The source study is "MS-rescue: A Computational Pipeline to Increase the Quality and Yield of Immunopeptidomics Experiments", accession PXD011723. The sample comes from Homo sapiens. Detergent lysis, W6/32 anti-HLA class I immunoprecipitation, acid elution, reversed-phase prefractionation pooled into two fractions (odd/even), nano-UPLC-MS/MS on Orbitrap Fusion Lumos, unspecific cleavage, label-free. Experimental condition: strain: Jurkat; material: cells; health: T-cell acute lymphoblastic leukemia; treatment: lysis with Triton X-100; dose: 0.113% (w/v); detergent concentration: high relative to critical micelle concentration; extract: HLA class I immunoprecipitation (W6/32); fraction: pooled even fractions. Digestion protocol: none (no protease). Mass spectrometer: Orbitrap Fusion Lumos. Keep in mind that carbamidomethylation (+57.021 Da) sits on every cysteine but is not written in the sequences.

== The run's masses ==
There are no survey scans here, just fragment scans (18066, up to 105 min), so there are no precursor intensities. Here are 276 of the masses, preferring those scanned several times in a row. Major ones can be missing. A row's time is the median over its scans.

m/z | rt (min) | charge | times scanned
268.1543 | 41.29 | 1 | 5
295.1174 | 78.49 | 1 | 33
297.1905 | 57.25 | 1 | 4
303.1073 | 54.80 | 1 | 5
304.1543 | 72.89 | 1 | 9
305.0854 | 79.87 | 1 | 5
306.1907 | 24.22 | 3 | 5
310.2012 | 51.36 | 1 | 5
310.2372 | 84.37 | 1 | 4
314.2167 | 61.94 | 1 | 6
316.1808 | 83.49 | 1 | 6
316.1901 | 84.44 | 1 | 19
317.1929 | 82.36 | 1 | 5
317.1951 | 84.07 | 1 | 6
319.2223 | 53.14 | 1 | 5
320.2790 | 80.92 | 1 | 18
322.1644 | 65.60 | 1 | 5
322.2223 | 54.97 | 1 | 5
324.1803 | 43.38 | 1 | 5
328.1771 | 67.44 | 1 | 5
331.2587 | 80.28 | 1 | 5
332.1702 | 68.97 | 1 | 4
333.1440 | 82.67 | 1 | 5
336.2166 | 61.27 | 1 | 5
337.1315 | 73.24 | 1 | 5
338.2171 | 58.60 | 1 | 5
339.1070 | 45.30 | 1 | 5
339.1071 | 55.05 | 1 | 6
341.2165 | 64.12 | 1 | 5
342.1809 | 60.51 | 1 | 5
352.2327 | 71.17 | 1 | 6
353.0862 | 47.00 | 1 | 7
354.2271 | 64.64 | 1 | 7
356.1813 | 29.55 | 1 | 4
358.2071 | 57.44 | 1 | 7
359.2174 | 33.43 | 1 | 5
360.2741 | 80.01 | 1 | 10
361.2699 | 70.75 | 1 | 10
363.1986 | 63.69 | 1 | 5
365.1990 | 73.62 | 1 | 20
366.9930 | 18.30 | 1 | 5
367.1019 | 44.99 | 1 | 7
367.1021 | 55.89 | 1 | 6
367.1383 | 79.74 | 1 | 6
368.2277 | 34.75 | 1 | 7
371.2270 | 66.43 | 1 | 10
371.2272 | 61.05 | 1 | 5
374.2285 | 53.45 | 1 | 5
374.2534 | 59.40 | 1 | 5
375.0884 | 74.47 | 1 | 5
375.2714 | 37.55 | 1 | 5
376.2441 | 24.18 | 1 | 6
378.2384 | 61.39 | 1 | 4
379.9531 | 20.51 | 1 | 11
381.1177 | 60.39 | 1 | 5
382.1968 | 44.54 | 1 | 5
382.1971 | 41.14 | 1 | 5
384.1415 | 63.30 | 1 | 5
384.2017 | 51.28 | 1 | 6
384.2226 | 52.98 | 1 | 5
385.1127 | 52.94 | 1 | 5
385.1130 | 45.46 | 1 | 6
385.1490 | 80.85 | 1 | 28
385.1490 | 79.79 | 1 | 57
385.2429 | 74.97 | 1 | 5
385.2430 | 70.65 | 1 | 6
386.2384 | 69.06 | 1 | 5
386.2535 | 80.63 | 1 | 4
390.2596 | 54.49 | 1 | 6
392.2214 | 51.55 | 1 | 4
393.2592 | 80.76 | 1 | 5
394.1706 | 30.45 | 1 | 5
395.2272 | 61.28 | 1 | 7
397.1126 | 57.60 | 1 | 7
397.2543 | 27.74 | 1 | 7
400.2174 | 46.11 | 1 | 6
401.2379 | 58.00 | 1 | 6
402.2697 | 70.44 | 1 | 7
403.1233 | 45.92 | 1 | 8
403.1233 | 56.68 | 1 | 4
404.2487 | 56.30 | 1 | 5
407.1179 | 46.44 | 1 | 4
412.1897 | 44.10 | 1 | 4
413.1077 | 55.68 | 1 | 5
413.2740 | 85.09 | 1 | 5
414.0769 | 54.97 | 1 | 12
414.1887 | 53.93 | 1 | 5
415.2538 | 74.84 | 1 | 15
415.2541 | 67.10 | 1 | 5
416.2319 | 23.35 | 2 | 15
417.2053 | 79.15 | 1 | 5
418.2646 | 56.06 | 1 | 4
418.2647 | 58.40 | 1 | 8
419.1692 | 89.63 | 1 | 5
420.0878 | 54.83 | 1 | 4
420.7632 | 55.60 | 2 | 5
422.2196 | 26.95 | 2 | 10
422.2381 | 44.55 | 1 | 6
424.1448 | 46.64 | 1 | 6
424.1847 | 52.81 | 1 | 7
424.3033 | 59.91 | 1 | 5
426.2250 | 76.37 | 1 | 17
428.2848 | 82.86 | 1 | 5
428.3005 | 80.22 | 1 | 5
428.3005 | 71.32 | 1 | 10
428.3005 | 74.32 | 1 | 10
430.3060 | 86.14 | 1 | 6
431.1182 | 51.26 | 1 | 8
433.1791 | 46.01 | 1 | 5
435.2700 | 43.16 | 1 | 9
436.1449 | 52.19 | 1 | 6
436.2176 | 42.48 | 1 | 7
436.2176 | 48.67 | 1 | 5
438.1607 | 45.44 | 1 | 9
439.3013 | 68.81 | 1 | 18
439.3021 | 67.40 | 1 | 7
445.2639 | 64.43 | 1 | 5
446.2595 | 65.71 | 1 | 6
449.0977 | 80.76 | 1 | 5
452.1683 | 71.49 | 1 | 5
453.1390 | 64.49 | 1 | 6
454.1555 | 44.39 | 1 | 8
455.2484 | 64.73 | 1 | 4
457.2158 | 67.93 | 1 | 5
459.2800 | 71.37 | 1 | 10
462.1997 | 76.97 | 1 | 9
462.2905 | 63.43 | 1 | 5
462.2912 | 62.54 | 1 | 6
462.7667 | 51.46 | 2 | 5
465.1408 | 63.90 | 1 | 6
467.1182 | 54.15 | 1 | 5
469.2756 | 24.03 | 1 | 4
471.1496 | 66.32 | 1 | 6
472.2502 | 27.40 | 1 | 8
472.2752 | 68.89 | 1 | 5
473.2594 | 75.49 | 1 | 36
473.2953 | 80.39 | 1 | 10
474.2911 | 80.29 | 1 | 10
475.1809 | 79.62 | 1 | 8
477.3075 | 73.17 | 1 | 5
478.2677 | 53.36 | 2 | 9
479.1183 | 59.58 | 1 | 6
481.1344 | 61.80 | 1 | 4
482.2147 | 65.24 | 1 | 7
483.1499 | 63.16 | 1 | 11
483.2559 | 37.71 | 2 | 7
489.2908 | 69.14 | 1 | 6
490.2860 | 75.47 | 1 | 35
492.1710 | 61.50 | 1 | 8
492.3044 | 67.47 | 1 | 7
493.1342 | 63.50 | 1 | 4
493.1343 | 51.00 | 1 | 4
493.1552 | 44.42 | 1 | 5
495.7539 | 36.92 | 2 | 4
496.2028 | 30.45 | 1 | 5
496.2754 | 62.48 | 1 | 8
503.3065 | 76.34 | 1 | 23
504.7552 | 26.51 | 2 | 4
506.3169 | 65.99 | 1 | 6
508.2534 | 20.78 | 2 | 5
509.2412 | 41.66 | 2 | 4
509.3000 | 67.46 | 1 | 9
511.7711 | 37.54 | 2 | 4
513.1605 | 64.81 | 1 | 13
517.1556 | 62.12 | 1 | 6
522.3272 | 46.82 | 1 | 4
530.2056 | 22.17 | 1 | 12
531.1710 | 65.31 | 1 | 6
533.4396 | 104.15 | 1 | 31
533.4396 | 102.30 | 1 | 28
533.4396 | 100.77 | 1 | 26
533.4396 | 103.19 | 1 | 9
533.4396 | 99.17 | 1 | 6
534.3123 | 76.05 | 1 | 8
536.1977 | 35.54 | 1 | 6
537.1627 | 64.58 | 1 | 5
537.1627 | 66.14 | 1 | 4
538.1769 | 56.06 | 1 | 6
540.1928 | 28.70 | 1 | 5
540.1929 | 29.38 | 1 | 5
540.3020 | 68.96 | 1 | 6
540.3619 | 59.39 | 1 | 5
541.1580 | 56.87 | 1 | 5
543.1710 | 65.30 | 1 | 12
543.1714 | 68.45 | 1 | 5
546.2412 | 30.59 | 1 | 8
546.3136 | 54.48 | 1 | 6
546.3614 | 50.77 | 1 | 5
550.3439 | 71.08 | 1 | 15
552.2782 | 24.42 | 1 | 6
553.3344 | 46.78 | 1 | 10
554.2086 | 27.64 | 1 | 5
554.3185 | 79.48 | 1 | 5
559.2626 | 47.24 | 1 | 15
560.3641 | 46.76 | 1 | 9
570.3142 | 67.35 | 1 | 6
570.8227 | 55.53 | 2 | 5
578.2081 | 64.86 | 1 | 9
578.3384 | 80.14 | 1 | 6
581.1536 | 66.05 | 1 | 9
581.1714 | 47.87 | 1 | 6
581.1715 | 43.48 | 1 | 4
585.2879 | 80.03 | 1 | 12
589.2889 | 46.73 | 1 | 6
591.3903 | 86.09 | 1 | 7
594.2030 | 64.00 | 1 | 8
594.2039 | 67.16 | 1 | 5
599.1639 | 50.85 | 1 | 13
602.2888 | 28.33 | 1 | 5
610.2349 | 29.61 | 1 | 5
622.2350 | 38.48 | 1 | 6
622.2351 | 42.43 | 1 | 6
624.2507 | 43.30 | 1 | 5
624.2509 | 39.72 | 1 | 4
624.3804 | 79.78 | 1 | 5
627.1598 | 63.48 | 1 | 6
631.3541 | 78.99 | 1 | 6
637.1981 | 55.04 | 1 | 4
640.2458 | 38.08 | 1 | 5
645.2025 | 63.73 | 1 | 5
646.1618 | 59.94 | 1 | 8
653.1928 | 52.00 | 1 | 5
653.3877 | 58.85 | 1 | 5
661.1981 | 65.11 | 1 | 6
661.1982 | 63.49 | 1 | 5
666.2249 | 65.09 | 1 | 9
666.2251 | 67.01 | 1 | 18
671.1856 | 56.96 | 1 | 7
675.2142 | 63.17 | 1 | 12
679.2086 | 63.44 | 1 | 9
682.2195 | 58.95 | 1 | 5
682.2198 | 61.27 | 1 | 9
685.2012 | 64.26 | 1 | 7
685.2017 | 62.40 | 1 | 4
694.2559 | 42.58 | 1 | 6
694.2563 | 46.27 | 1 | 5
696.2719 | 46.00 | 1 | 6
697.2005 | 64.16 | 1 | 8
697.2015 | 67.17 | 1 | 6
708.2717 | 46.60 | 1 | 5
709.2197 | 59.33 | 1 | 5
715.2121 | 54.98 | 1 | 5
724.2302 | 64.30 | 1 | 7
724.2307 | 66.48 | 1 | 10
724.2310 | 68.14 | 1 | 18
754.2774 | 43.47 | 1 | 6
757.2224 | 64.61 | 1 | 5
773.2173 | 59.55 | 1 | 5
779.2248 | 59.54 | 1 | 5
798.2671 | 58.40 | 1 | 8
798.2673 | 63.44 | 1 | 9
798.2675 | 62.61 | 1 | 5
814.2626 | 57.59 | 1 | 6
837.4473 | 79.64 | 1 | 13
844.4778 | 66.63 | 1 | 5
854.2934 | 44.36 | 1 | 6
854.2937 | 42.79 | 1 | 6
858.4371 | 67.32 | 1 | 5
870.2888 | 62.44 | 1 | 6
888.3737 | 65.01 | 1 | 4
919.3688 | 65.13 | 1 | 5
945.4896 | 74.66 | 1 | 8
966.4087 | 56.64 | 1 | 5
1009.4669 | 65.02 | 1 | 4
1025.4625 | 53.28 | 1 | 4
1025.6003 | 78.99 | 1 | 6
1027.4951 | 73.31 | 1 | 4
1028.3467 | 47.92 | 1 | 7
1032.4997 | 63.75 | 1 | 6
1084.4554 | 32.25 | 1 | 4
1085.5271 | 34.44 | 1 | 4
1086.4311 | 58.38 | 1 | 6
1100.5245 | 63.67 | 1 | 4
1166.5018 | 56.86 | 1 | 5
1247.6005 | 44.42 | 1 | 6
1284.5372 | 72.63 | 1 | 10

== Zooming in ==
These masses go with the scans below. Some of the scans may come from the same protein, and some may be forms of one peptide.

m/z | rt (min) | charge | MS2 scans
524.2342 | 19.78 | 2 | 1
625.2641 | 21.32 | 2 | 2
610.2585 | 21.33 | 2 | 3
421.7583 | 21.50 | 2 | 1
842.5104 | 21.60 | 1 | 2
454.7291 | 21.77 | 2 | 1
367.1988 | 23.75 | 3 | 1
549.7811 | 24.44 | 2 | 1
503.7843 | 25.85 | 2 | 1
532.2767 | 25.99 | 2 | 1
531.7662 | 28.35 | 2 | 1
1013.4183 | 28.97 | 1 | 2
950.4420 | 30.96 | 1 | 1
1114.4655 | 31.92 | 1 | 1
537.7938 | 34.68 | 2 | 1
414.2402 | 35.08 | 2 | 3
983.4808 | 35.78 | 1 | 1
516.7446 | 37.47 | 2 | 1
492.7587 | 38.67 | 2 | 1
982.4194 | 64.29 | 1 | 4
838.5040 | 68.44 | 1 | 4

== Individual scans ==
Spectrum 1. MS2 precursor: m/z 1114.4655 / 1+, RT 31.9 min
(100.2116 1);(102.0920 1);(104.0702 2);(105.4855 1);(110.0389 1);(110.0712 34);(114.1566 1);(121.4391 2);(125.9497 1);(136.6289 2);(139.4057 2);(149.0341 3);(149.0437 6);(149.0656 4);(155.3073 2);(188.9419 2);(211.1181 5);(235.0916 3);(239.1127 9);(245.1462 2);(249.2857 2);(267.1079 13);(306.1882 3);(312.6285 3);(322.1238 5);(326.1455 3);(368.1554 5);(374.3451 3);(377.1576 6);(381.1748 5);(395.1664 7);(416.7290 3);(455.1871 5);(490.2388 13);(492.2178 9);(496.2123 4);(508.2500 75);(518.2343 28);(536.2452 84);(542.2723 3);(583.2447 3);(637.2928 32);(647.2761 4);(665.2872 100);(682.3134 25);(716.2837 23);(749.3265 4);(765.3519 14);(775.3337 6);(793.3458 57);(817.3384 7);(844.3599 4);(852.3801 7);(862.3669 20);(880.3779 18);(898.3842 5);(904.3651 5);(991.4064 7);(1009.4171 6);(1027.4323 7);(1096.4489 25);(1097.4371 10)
Proposed peptide: [Gln->pyro-Glu]-QVSTHEQSES 0.99
Peak identities:
235.0916: y2+
322.1238: y3+
716.2837: y6+
817.3384: y7+
904.3651: y8+
536.2452: b5+
665.2872: b6+
793.3458: b7+
880.3779: b8+
1009.4171: b9+
518.2343: b5-H2O+
647.2761: b6-H2O+
775.3337: b7-H2O+
862.3669: b8-H2O+
991.4064: b9-H2O+
508.2500: a5+
637.2928: a6+
765.3519: a7+
852.3801: a8+
1096.4489: p-H2O+
1097.4371: p-NH3+
211.1181: internal-TH-CO
239.1127: internal-TH
267.1079: internal-HE
326.1455: internal-STH
368.1554: internal-THE
377.1576: internal-HEQ-H2O
395.1664: internal-HEQ
455.1871: internal-STHE
496.2123: internal-THEQ
110.0712: imm H

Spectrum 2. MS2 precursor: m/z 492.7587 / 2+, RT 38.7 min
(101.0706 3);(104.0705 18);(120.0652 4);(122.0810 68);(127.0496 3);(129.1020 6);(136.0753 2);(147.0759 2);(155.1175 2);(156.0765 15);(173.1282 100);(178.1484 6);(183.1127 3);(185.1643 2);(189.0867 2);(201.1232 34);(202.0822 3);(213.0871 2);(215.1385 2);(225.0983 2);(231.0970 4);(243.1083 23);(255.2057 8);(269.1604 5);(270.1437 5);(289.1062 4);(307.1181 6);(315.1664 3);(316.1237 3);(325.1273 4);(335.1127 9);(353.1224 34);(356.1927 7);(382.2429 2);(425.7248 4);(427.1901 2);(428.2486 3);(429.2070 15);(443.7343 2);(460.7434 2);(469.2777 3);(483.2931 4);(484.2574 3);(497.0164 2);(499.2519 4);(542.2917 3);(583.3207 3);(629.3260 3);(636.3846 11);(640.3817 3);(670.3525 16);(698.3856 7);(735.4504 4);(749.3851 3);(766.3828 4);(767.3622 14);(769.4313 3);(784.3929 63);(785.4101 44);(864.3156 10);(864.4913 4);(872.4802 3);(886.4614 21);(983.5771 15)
Proposed peptide: TVNSNLISH 0.99
Peak identities:
156.0765: y1+
243.1083: y2+
356.1927: y3+
469.2777: y4+
583.3207: y5+
670.3525: y6+
784.3929: y7+
201.1232: b2+
315.1664: b3+
629.3260: b6+
225.0983: y2-H2O+
766.3828: y7-H2O+
767.3622: y7-NH3+
183.1127: b2-H2O+
173.1282: a2+
202.0822: internal-NS
316.1237: internal-NSN
428.2486: internal-SNLI
429.2070: internal-NSNL

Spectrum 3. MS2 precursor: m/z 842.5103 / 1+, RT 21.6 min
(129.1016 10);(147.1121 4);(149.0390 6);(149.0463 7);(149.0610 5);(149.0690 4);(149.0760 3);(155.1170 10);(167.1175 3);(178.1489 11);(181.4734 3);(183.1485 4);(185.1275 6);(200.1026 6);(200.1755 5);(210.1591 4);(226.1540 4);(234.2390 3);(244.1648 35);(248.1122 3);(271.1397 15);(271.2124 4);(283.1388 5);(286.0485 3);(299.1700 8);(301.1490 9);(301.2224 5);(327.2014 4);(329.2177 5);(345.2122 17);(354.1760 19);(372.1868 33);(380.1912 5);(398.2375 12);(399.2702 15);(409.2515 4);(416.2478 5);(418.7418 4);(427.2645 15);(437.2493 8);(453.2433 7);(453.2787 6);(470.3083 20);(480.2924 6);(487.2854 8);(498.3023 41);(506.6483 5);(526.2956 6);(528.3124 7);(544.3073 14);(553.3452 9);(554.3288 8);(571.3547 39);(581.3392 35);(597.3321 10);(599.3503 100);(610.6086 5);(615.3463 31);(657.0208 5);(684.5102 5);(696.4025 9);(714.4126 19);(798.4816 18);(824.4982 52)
Proposed peptide: KVAGAATPK 0.99
Peak identities:
147.1121: y1+
244.1648: y2+
345.2122: y3+
416.2478: y4+
487.2854: y5+
544.3073: y6+
615.3463: y7+
714.4126: y8+
427.2645: b5+
498.3023: b6+
599.3503: b7+
696.4025: b8+
129.1016: y1-H2O+
226.1540: y2-H2O+
327.2014: y3-H2O+
398.2375: y4-H2O+
526.2956: y6-H2O+
597.3321: y7-H2O+
409.2515: b5-H2O+
480.2924: b6-H2O+
581.3392: b7-H2O+
200.1755: a2+
271.2124: a3+
399.2702: a5+
470.3083: a6+
571.3547: a7+
824.4982: p-H2O+
200.1026: internal-AGA
271.1397: internal-AGAA
299.1700: internal-VAGA
301.1490: internal-GAAT

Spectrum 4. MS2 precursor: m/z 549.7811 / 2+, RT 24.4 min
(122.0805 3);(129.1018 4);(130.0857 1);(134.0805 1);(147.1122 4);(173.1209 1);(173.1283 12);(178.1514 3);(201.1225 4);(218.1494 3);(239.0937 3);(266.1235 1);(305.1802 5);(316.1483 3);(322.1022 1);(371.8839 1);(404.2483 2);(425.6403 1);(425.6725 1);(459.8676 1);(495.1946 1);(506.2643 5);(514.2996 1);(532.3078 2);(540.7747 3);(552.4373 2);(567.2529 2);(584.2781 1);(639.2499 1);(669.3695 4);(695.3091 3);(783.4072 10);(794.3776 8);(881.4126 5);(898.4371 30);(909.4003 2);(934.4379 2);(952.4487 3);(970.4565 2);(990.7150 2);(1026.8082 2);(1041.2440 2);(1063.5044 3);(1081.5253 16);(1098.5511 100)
Proposed peptide: SLDNHQVSAK 0.99
Peak identities:
147.1122: y1+
218.1494: y2+
305.1802: y3+
404.2483: y4+
532.3078: y5+
669.3695: y6+
783.4072: y7+
898.4371: y8+
506.2643: y9++
201.1225: b2+
316.1483: b3+
567.2529: b5+
695.3091: b6+
794.3776: b7+
881.4126: b8+
952.4487: b9+
129.1018: y1-H2O+
130.0857: y1-NH3+
514.2996: y5-H2O+
934.4379: b9-H2O+
173.1283: a2+
540.7747: p-H2O++
1098.5511: p+
266.1235: internal-HQ
495.1946: internal-DNHQ

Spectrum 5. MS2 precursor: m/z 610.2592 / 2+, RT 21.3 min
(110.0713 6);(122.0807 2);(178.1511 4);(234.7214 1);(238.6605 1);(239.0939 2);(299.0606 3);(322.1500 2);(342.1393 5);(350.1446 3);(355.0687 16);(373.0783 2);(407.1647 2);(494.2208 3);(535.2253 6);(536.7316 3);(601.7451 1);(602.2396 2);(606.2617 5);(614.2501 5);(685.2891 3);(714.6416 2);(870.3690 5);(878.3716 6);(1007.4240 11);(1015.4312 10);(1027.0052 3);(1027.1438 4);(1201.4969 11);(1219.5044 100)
Proposed peptide: [Gln->pyro-Glu]-QTHGQAGSQHGE 0.99
Peak identities:
342.1393: y3+
614.2501: y6+
685.2891: y7+
870.3690: y9+
1007.4240: y10+
350.1446: b3+
407.1647: b4+
535.2253: b5+
606.2617: b6+
878.3716: b9+
1015.4312: b10+
536.7316: b11++
322.1500: a3+
601.7451: p-NH3++
1219.5044: p+
110.0713: imm H

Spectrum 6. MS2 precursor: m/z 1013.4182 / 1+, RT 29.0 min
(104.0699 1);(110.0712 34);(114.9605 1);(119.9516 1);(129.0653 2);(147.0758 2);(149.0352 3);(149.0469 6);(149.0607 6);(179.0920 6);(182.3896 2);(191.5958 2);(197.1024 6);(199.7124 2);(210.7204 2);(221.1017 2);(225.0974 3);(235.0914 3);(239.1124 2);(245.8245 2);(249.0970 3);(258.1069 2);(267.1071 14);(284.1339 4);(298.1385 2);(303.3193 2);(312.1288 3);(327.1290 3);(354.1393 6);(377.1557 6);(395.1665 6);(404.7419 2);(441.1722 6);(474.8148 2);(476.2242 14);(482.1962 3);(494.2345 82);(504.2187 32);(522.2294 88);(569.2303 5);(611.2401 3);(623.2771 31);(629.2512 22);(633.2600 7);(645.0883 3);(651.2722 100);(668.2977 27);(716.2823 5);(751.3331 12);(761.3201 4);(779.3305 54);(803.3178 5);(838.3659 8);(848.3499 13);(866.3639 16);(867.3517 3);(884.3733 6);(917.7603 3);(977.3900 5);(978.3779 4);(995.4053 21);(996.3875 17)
Proposed peptide: [Gln->pyro-Glu]-QVSSHEQSE 0.99
Peak identities:
235.0914: y2+
629.2512: y5+
716.2823: y6+
803.3178: y7+
298.1385: b3+
522.2294: b5+
651.2722: b6+
779.3305: b7+
866.3639: b8+
611.2401: y5-H2O+
884.3733: y8-H2O+
504.2187: b5-H2O+
633.2600: b6-H2O+
761.3201: b7-H2O+
848.3499: b8-H2O+
494.2345: a5+
623.2771: a6+
751.3331: a7+
838.3659: a8+
995.4053: p-H2O+
996.3875: p-NH3+
197.1024: internal-SH-CO
225.0974: internal-SH
239.1124: internal-HE-CO
249.0970: internal-HE-H2O
258.1069: internal-EQ
267.1071: internal-HE
312.1288: internal-SSH
354.1393: internal-SHE
377.1557: internal-HEQ-H2O
395.1665: internal-HEQ
441.1722: internal-SSHE
482.1962: internal-SHEQ
110.0712: imm H

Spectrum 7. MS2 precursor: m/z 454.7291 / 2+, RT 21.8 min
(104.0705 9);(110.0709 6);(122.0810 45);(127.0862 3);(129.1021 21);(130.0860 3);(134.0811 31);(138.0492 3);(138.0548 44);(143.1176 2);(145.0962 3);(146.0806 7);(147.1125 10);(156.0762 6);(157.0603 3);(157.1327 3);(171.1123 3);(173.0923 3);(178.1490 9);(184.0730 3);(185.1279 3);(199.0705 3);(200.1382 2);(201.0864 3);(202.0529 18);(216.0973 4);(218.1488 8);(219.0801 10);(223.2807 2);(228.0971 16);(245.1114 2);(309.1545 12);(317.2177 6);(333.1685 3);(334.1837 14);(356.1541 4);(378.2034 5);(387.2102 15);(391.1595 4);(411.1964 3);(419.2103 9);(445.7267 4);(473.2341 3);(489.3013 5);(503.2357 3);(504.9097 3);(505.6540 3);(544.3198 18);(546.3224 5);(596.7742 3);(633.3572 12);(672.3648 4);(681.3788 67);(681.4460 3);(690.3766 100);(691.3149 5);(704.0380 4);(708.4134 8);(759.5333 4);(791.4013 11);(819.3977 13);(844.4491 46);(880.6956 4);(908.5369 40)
Proposed peptide: AM[Oxidation]GSGTAVAK 0.99
Peak identities:
147.1125: y1+
218.1488: y2+
317.2177: y3+
489.3013: y5+
546.3224: y6+
633.3572: y7+
690.3766: y8+
419.2103: y9++
219.0801: b2+
691.3149: b8+
129.1021: y1-H2O+
130.0860: y1-NH3+
200.1382: y2-H2O+
672.3648: y8-H2O+
819.3977: y9-H2O+
387.2102: y9-CH4SO++
356.1541: b5-CH4SO+
445.7267: p-H2O++

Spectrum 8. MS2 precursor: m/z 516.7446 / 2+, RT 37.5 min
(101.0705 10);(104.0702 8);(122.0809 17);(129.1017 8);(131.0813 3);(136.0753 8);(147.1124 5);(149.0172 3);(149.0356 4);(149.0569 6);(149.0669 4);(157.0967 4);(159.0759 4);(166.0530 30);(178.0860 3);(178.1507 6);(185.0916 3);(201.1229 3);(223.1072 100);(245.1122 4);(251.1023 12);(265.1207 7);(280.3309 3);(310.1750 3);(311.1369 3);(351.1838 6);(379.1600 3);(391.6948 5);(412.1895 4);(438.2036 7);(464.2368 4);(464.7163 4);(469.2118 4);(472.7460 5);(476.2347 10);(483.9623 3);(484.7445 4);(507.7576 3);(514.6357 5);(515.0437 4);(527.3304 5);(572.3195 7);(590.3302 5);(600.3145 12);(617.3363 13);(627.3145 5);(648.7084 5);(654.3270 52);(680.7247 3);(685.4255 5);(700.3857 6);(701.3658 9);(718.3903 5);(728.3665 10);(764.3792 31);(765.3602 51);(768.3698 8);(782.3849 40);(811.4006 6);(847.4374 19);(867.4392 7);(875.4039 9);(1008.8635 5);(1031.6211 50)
Proposed peptide: SYQGKGFVM[Oxidation] 0.99
Peak identities:
166.0530: y1+
265.1207: y2+
412.1895: y3+
469.2118: y4+
654.3270: y6+
782.3849: y7+
391.6948: y7++
251.1023: b2+
379.1600: b3+
768.3698: b7+
867.4392: b8+
201.1229: y2-CH4SO+
590.3302: y6-CH4SO+
718.3903: y7-CH4SO+
765.3602: y7-NH3+
464.7163: y8-NH3++
223.1072: a2+
484.7445: p-CH4SO++
101.0705: imm Q
136.0753: imm Y

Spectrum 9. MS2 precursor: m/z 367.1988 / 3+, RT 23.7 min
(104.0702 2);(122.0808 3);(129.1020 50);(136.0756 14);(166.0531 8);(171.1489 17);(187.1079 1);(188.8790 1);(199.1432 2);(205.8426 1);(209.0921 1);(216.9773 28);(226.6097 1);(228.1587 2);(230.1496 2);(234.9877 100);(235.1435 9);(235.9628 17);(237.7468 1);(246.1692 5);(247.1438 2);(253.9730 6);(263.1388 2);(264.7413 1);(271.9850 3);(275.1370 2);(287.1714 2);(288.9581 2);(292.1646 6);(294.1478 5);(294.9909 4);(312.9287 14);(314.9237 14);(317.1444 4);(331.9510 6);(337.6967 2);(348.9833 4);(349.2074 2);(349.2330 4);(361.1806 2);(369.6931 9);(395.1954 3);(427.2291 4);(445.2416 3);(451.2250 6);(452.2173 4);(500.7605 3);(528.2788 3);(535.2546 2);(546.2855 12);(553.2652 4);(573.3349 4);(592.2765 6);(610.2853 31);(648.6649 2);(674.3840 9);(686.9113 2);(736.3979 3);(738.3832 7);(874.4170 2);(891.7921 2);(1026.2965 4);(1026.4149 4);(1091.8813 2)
Proposed peptide: VVYKGTGTKM[Oxidation] 0.99
Peak identities:
166.0531: y1+
294.1478: y2+
395.1954: y3+
452.2173: y4+
226.6097: y4++
553.2652: y5+
610.2853: y6+
738.3832: y7+
369.6931: y7++
451.2250: y8++
500.7605: y9++
199.1432: b2+
230.1496: y2-CH4SO+
535.2546: y5-H2O+
546.2855: y6-CH4SO+
592.2765: y6-H2O+
674.3840: y7-CH4SO+
337.6967: y7-CH4SO++
361.1806: y7-NH3++
171.1489: a2+
287.1714: internal-KGT
317.1444: internal-GTGT
136.0756: imm Y

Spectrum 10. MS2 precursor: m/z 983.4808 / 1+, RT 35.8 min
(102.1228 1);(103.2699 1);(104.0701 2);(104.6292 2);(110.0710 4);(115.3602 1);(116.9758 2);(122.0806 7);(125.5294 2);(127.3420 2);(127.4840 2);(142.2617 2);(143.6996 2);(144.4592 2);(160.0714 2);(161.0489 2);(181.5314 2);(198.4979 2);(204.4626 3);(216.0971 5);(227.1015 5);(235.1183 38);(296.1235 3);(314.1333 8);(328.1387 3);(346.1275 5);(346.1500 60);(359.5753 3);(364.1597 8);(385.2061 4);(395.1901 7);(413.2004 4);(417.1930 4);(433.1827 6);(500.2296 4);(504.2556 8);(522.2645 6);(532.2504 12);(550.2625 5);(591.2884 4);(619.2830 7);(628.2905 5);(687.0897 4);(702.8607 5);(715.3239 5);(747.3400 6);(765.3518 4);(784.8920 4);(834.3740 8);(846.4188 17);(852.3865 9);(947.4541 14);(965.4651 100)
Proposed peptide: HPESVSQSL 0.99
Peak identities:
846.4188: y8+
235.1183: b2+
364.1597: b3+
550.2625: b5+
765.3518: b7+
852.3865: b8+
417.1930: y4-NH3+
433.1827: b4-H2O+
532.2504: b5-H2O+
619.2830: b6-H2O+
747.3400: b7-H2O+
834.3740: b8-H2O+
522.2645: a5+
965.4651: p-H2O+
216.0971: internal-SQ
227.1015: internal-PE
296.1235: internal-PES-H2O
314.1333: internal-PES
413.2004: internal-PESV
628.2905: internal-PESVSQ
110.0710: imm H

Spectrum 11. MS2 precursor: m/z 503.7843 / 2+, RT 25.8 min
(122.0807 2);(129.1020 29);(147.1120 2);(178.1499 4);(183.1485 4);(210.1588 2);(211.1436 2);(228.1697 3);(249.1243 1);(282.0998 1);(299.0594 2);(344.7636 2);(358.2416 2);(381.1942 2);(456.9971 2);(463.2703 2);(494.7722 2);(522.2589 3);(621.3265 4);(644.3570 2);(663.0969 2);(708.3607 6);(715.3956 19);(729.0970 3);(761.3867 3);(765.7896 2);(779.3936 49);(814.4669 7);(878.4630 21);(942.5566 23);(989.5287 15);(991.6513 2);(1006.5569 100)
Proposed peptide: KVASVEM[Oxidation]VK 0.99
Peak identities:
147.1120: y1+
522.2589: y4+
621.3265: y5+
708.3607: y6+
779.3936: y7+
878.4630: y8+
228.1697: b2+
761.3867: b7+
381.1942: b7++
129.1020: y1-H2O+
644.3570: y6-CH4SO+
715.3956: y7-CH4SO+
814.4669: y8-CH4SO+
210.1588: b2-H2O+
211.1436: b2-NH3+
494.7722: p-H2O++
1006.5569: p+

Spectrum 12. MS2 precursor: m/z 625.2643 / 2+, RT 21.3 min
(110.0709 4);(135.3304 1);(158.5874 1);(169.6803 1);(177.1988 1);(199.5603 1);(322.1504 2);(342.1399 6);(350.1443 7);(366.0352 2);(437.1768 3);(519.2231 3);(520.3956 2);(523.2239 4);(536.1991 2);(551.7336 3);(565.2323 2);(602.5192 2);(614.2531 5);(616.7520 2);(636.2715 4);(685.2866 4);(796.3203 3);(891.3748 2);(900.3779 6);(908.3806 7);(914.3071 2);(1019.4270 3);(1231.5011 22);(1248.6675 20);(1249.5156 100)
Proposed peptide: [Gln->pyro-Glu]-QTHSQAGSQHGE 0.99
Peak identities:
342.1399: y3+
614.2531: y6+
685.2866: y7+
900.3779: y9+
519.2231: y10++
350.1443: b3+
437.1768: b4+
565.2323: b5+
636.2715: b6+
908.3806: b9+
523.2239: b10++
551.7336: b11++
796.3203: y8-NH3+
1019.4270: y10-H2O+
322.1504: a3+
616.7520: p-NH3++
1249.5156: p+
110.0709: imm H

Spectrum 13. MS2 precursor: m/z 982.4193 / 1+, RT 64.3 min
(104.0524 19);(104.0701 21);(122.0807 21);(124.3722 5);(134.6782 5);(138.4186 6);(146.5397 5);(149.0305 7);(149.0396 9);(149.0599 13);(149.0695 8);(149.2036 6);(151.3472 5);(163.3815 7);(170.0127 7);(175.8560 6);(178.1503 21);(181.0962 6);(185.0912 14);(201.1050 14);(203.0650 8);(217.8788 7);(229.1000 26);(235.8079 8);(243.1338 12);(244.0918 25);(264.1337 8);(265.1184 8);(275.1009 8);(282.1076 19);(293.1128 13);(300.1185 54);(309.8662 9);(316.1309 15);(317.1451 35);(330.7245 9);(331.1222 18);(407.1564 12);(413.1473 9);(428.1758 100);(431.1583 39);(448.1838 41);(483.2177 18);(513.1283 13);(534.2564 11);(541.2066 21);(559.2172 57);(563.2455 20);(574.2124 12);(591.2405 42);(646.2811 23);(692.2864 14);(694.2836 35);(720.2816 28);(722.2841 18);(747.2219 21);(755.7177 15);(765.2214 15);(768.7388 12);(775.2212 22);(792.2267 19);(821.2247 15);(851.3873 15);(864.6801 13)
Proposed peptide: MPSDQYEL 0.99
Peak identities:
851.3873: y7+
229.1000: b2+
316.1309: b3+
431.1583: b4+
559.2172: b5+
722.2841: b6+
243.1338: y2-H2O+
534.2564: y4-H2O+
413.1473: b4-H2O+
541.2066: b5-H2O+
201.1050: a2+
694.2836: a6+
282.1076: internal-PSD-H2O
300.1185: internal-PSD
331.1222: internal-SDQ
407.1564: internal-DQY
428.1758: internal-PSDQ
591.2405: internal-PSDQY
720.2816: internal-PSDQYE
104.0524: imm M

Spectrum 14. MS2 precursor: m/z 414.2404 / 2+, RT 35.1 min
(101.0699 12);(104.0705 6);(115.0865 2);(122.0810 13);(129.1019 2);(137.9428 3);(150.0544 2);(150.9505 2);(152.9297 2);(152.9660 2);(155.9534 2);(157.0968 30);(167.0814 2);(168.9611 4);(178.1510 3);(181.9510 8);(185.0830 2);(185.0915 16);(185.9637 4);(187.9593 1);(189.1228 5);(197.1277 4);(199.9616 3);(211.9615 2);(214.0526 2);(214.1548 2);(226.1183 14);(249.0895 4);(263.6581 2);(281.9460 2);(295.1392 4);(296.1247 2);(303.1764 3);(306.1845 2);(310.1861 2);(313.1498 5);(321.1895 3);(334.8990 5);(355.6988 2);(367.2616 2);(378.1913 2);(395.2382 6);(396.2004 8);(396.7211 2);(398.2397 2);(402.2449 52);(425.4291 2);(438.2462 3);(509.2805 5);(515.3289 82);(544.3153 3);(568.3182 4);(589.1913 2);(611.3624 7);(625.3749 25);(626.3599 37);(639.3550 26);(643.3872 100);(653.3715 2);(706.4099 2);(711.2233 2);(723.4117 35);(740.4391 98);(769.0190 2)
Proposed peptide: SPQLGRAV 0.90
Peak identities:
189.1228: y2+
402.2449: y4+
515.3289: y5+
643.3872: y6+
740.4391: y7+
185.0915: b2+
313.1498: b3+
639.3550: b6+
355.6988: b7++
626.3599: y6-NH3+
723.4117: y7-NH3+
167.0814: b2-H2O+
295.1392: b3-H2O+
296.1247: b3-NH3+
157.0968: a2+
611.3624: a6+
226.1183: internal-PQ
101.0699: imm Q

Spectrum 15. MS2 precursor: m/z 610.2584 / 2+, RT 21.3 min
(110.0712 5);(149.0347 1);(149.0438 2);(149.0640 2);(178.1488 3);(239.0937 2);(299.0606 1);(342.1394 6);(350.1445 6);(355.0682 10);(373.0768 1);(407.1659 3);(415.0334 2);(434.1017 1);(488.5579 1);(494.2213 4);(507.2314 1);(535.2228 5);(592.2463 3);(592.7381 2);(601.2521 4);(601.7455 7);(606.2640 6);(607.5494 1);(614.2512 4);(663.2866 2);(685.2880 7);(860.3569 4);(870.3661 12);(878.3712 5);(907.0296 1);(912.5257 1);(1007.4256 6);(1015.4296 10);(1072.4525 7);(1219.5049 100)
The same precursor as scan 5 and at about the same time. Shared peaks include that scan's b6+, b9+, b10+, y3+, y6+, y7+, y9+ and y10+.
Proposed peptide: [Gln->pyro-Glu]-QTHGQAGSQHGE 0.99
Peak identities:
342.1394: y3+
614.2512: y6+
685.2880: y7+
870.3661: y9+
1007.4256: y10+
350.1445: b3+
407.1659: b4+
535.2228: b5+
606.2640: b6+
663.2866: b7+
878.3712: b9+
1015.4296: b10+
1072.4525: b11+
860.3569: b9-H2O+
507.2314: a5+
601.2521: p-H2O++
601.7455: p-NH3++
1219.5049: p+
110.0712: imm H

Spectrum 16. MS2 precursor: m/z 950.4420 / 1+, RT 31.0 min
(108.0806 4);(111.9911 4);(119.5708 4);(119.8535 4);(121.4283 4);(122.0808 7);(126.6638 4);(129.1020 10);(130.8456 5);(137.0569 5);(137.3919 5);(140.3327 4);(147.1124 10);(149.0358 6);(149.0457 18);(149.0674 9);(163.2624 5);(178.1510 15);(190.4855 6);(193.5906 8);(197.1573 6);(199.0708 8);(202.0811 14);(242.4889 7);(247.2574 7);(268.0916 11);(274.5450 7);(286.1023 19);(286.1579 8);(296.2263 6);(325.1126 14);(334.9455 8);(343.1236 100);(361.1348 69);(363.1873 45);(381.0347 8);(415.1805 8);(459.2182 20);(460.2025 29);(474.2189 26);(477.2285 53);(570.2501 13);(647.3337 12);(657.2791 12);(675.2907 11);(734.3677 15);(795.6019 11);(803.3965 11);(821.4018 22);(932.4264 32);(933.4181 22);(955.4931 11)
Proposed peptide: [Acetyl]-SSSGLNSEK 0.99
Peak identities:
147.1124: y1+
363.1873: y3+
477.2285: y4+
647.3337: y6+
734.3677: y7+
821.4018: y8+
361.1348: b4+
474.2189: b5+
675.2907: b7+
129.1020: y1-H2O+
459.2182: y4-H2O+
460.2025: y4-NH3+
343.1236: b4-H2O+
570.2501: b6-H2O+
657.2791: b7-H2O+
932.4264: p-H2O+
933.4181: p-NH3+
202.0811: internal-NS

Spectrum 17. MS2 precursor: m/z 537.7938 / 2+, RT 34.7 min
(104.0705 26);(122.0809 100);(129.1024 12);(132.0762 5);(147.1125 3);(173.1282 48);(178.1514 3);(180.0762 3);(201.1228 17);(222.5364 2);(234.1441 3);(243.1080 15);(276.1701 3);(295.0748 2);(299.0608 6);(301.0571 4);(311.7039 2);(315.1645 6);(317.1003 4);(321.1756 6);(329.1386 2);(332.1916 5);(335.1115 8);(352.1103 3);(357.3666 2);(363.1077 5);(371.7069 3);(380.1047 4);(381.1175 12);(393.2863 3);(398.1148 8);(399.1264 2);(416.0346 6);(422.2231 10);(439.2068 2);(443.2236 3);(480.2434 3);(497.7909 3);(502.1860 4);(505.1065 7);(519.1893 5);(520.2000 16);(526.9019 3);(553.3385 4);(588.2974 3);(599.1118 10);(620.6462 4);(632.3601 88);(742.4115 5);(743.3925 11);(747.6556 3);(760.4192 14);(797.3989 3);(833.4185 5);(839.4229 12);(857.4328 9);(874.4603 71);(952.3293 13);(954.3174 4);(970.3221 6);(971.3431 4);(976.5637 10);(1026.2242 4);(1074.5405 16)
Proposed peptide: SLNQPLTSSK 0.99
Peak identities:
147.1125: y1+
234.1441: y2+
321.1756: y3+
422.2231: y4+
632.3601: y6+
760.4192: y7+
874.4603: y8+
201.1228: b2+
315.1645: b3+
443.2236: b4+
129.1024: y1-H2O+
742.4115: y7-H2O+
743.3925: y7-NH3+
371.7069: y7-H2O++
857.4328: y8-NH3+
173.1282: a2+
243.1080: internal-NQ

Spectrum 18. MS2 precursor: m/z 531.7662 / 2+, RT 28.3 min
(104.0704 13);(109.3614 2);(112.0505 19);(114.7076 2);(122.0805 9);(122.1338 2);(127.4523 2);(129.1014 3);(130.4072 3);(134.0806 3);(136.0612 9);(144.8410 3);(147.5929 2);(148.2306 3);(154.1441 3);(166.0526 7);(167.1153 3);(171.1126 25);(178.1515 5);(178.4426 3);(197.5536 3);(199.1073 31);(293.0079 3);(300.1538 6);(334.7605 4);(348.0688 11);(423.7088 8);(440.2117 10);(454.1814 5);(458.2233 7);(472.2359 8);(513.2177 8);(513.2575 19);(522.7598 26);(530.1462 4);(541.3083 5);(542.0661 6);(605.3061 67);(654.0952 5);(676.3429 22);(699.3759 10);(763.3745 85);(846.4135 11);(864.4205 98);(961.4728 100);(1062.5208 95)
Proposed peptide: TPTSAPRSVM[Oxidation] 0.99
Peak identities:
166.0526: y1+
605.3061: y5+
676.3429: y6+
763.3745: y7+
864.4205: y8+
961.4728: y9+
199.1073: b2+
300.1538: b3+
458.2233: b5+
541.3083: y5-CH4SO+
699.3759: y7-CH4SO+
846.4135: y8-H2O+
423.7088: y8-H2O++
472.2359: y9-H2O++
440.2117: b5-H2O+
171.1126: a2+
522.7598: p-H2O++
1062.5208: p+

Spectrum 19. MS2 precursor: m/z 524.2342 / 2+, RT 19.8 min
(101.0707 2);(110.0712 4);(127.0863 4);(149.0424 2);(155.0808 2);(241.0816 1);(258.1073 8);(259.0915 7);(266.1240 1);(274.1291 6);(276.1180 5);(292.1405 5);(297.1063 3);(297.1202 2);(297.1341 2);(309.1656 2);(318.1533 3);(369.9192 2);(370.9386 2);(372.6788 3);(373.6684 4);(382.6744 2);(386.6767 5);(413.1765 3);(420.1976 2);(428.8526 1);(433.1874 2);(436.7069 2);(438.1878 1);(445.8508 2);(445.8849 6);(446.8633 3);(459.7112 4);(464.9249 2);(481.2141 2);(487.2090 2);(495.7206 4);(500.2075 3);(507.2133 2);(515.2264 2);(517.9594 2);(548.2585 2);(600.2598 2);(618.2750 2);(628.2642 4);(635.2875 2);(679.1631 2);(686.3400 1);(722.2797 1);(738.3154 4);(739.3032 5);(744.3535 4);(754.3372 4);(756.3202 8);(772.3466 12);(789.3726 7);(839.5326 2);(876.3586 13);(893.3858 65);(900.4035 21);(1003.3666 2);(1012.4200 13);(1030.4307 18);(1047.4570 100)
Proposed peptide: GPHQQSHQE 0.99
Peak identities:
276.1180: y2+
413.1765: y3+
500.2075: y4+
628.2642: y5+
756.3202: y6+
893.3858: y7+
495.7206: y8++
155.0808: b2+
292.1405: b3+
420.1976: b4+
548.2585: b5+
635.2875: b6+
772.3466: b7+
386.6767: b7++
900.4035: b8+
258.1073: y2-H2O+
259.0915: y2-NH3+
738.3154: y6-H2O+
739.3032: y6-NH3+
876.3586: y7-NH3+
438.1878: y7-H2O++
487.2090: y8-NH3++
274.1291: b3-H2O+
754.3372: b7-H2O+
127.0863: a2+
744.3535: a7+
515.2264: p-H2O++
1047.4570: p+
266.1240: internal-HQ
481.2141: internal-HQQS
101.0707: imm Q
110.0712: imm H

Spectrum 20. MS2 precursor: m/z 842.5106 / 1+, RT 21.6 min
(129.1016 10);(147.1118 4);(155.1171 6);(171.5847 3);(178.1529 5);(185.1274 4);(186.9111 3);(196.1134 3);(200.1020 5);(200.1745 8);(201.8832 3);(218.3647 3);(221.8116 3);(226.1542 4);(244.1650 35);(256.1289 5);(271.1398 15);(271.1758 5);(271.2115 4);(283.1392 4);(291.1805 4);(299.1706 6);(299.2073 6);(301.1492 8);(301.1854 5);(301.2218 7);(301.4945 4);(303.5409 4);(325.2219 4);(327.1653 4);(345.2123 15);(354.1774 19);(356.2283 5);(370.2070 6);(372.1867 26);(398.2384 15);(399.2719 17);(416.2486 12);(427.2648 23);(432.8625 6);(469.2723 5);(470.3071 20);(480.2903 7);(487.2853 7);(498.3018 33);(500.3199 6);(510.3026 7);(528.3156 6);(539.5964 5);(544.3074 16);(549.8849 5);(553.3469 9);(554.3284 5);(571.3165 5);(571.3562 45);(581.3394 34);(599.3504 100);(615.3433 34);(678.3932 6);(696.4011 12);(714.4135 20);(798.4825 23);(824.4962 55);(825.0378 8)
Same precursor as scan 3 and at about the same time. Shared peaks include that scan's y1+, y2+, y3+, y4+, y5+, y6+, y7+ and y8+.
Proposed peptide: KVAGAATPK 0.99
Peak identities:
147.1118: y1+
244.1650: y2+
345.2123: y3+
416.2486: y4+
487.2853: y5+
544.3074: y6+
615.3433: y7+
714.4135: y8+
299.2073: b3+
356.2283: b4+
427.2648: b5+
498.3018: b6+
599.3504: b7+
696.4011: b8+
129.1016: y1-H2O+
226.1542: y2-H2O+
398.2384: y4-H2O+
469.2723: y5-H2O+
480.2903: b6-H2O+
581.3394: b7-H2O+
678.3932: b8-H2O+
200.1745: a2+
271.2115: a3+
399.2719: a5+
470.3071: a6+
571.3562: a7+
824.4962: p-H2O+
200.1020: internal-AGA
271.1398: internal-AGAA
299.1706: internal-VAGA
301.1492: internal-GAAT

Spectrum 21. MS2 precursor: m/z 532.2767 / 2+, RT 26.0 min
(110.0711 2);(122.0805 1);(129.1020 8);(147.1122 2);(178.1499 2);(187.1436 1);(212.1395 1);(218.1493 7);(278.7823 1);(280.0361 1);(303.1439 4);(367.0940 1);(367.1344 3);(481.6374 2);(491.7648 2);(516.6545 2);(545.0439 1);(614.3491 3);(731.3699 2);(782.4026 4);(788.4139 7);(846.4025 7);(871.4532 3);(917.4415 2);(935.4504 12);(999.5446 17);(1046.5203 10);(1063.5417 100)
Proposed peptide: KM[Oxidation]SSPLADAK 0.99
Peak identities:
147.1122: y1+
218.1493: y2+
614.3491: y6+
788.4139: y8+
935.4504: y9+
731.3699: b7+
846.4025: b8+
917.4415: b9+
129.1020: y1-H2O+
871.4532: y9-CH4SO+
212.1395: b2-CH4SO+
782.4026: b8-CH4SO+
1063.5417: p+

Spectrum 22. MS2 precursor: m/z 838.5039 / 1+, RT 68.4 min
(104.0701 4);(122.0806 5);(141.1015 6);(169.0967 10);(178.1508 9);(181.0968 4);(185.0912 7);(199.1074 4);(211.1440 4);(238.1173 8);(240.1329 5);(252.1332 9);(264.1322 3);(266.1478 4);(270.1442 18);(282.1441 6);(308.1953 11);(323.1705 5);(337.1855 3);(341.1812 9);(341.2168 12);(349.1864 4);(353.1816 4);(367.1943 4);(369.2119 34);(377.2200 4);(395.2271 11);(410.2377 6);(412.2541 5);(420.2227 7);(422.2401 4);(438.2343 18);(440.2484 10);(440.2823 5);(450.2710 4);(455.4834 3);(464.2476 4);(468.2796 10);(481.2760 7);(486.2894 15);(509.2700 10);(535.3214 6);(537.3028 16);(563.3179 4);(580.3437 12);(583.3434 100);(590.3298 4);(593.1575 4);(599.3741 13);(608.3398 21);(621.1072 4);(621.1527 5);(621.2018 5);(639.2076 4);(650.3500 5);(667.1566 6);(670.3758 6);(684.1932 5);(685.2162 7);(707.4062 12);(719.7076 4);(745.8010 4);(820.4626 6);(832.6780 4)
Proposed peptide: APAPTAVVL 0.98
Peak identities:
599.3741: y6+
169.0967: b2+
240.1329: b3+
337.1855: b4+
438.2343: b5+
509.2700: b6+
608.3398: b7+
707.4062: b8+
420.2227: b5-H2O+
590.3298: b7-H2O+
141.1015: a2+
410.2377: a5+
481.2760: a6+
580.3437: a7+

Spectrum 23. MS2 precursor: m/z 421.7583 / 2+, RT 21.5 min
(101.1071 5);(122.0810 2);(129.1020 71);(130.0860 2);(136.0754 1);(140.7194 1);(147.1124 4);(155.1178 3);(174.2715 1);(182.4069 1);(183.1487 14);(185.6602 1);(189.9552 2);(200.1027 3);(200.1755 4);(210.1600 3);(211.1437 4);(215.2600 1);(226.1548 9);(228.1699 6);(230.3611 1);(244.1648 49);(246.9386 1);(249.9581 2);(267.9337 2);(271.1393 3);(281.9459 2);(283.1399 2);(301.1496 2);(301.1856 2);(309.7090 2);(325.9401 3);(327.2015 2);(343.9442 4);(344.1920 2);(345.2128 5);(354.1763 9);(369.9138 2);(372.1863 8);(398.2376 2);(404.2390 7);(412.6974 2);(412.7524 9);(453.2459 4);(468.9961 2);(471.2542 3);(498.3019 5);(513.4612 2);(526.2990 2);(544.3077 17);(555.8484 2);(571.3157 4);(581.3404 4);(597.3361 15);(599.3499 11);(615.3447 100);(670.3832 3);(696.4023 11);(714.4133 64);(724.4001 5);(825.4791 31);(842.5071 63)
Same neutral mass as scan 3, at another charge and at about the same time. Shared peaks include scan 3's b7+, b8+, y1+, y2+, y3+, y6+, y7+ and y8+.
Proposed peptide: KVAGAATPK 0.99
Peak identities:
147.1124: y1+
244.1648: y2+
345.2128: y3+
544.3077: y6+
615.3447: y7+
714.4133: y8+
228.1699: b2+
498.3019: b6+
599.3499: b7+
696.4023: b8+
129.1020: y1-H2O+
130.0860: y1-NH3+
226.1548: y2-H2O+
327.2015: y3-H2O+
398.2376: y4-H2O+
526.2990: y6-H2O+
597.3361: y7-H2O+
210.1600: b2-H2O+
211.1437: b2-NH3+
581.3404: b7-H2O+
101.1071: a1+
200.1755: a2+
412.7524: p-H2O++
842.5071: p+
200.1027: internal-AGA
271.1393: internal-AGAA
301.1496: internal-GAAT

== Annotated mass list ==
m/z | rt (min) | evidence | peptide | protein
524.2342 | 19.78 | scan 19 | GPHQQSHQE | FLG, a contaminant
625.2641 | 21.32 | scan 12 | [Gln->pyro-Glu]-QTHSQAGSQHGE | FLG2, a contaminant
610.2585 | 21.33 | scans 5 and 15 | [Gln->pyro-Glu]-QTHGQAGSQHGE | FLG2, a contaminant
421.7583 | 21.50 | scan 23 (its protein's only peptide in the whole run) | KVAGAATPK | H1-3 (rests on one peptide)
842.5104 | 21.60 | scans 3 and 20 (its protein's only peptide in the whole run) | KVAGAATPK | H1-3 (rests on one peptide)
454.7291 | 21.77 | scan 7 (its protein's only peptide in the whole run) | AM[Oxidation]GSGTAVAK | ATP2A2 (or a close relative) (rests on one peptide)
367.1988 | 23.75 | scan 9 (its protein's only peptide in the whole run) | VVYKGTGTKM[Oxidation] | SBK1 (rests on one peptide)
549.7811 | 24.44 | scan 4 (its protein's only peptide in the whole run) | SLDNHQVSAK | CDC40 (rests on one peptide)
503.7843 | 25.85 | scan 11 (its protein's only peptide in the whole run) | KVASVEM[Oxidation]VK | ASNS (rests on one peptide)
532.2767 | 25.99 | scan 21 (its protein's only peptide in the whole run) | KM[Oxidation]SSPLADAK | NUP153 (rests on one peptide)
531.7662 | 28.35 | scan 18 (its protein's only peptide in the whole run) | TPTSAPRSVM[Oxidation] | INCENP (rests on one peptide)
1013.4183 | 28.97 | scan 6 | [Gln->pyro-Glu]-QVSSHEQSE | FLG, a contaminant
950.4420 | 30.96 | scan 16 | [Acetyl]-SSSGLNSEK | BLMH
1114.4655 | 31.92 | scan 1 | [Gln->pyro-Glu]-QVSTHEQSES | FLG, a contaminant
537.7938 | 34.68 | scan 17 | SLNQPLTSSK | SRCAP
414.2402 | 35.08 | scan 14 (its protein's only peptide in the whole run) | SPQLGRAV | PLD6 (rests on one peptide)
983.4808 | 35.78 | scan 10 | HPESVSQSL | FOXJ3
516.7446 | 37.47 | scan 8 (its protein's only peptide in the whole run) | SYQGKGFVM[Oxidation] | NECTIN2 (rests on one peptide)
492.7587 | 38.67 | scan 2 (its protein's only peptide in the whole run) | TVNSNLISH | ZNF3 (rests on one peptide)
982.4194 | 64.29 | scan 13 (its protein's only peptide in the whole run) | MPSDQYEL | NUP210 (rests on one peptide)
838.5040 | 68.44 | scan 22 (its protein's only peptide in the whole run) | APAPTAVVL | POU2AF1 (rests on one peptide)

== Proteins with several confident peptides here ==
- Scans 1, 6 and 19: 3 peptides of Filaggrin (FLG, P20930), a common contaminant. These scans cover residues 1093-1101, 1120-1129 and 1444-1452 of its 4061 residues.
- Scans 5, 12 and 15: 2 peptides of Filaggrin-2 (FLG2, Q5D862), a common contaminant. These scans cover residues 1368-1379 and 1445-1456 of its 2391 residues.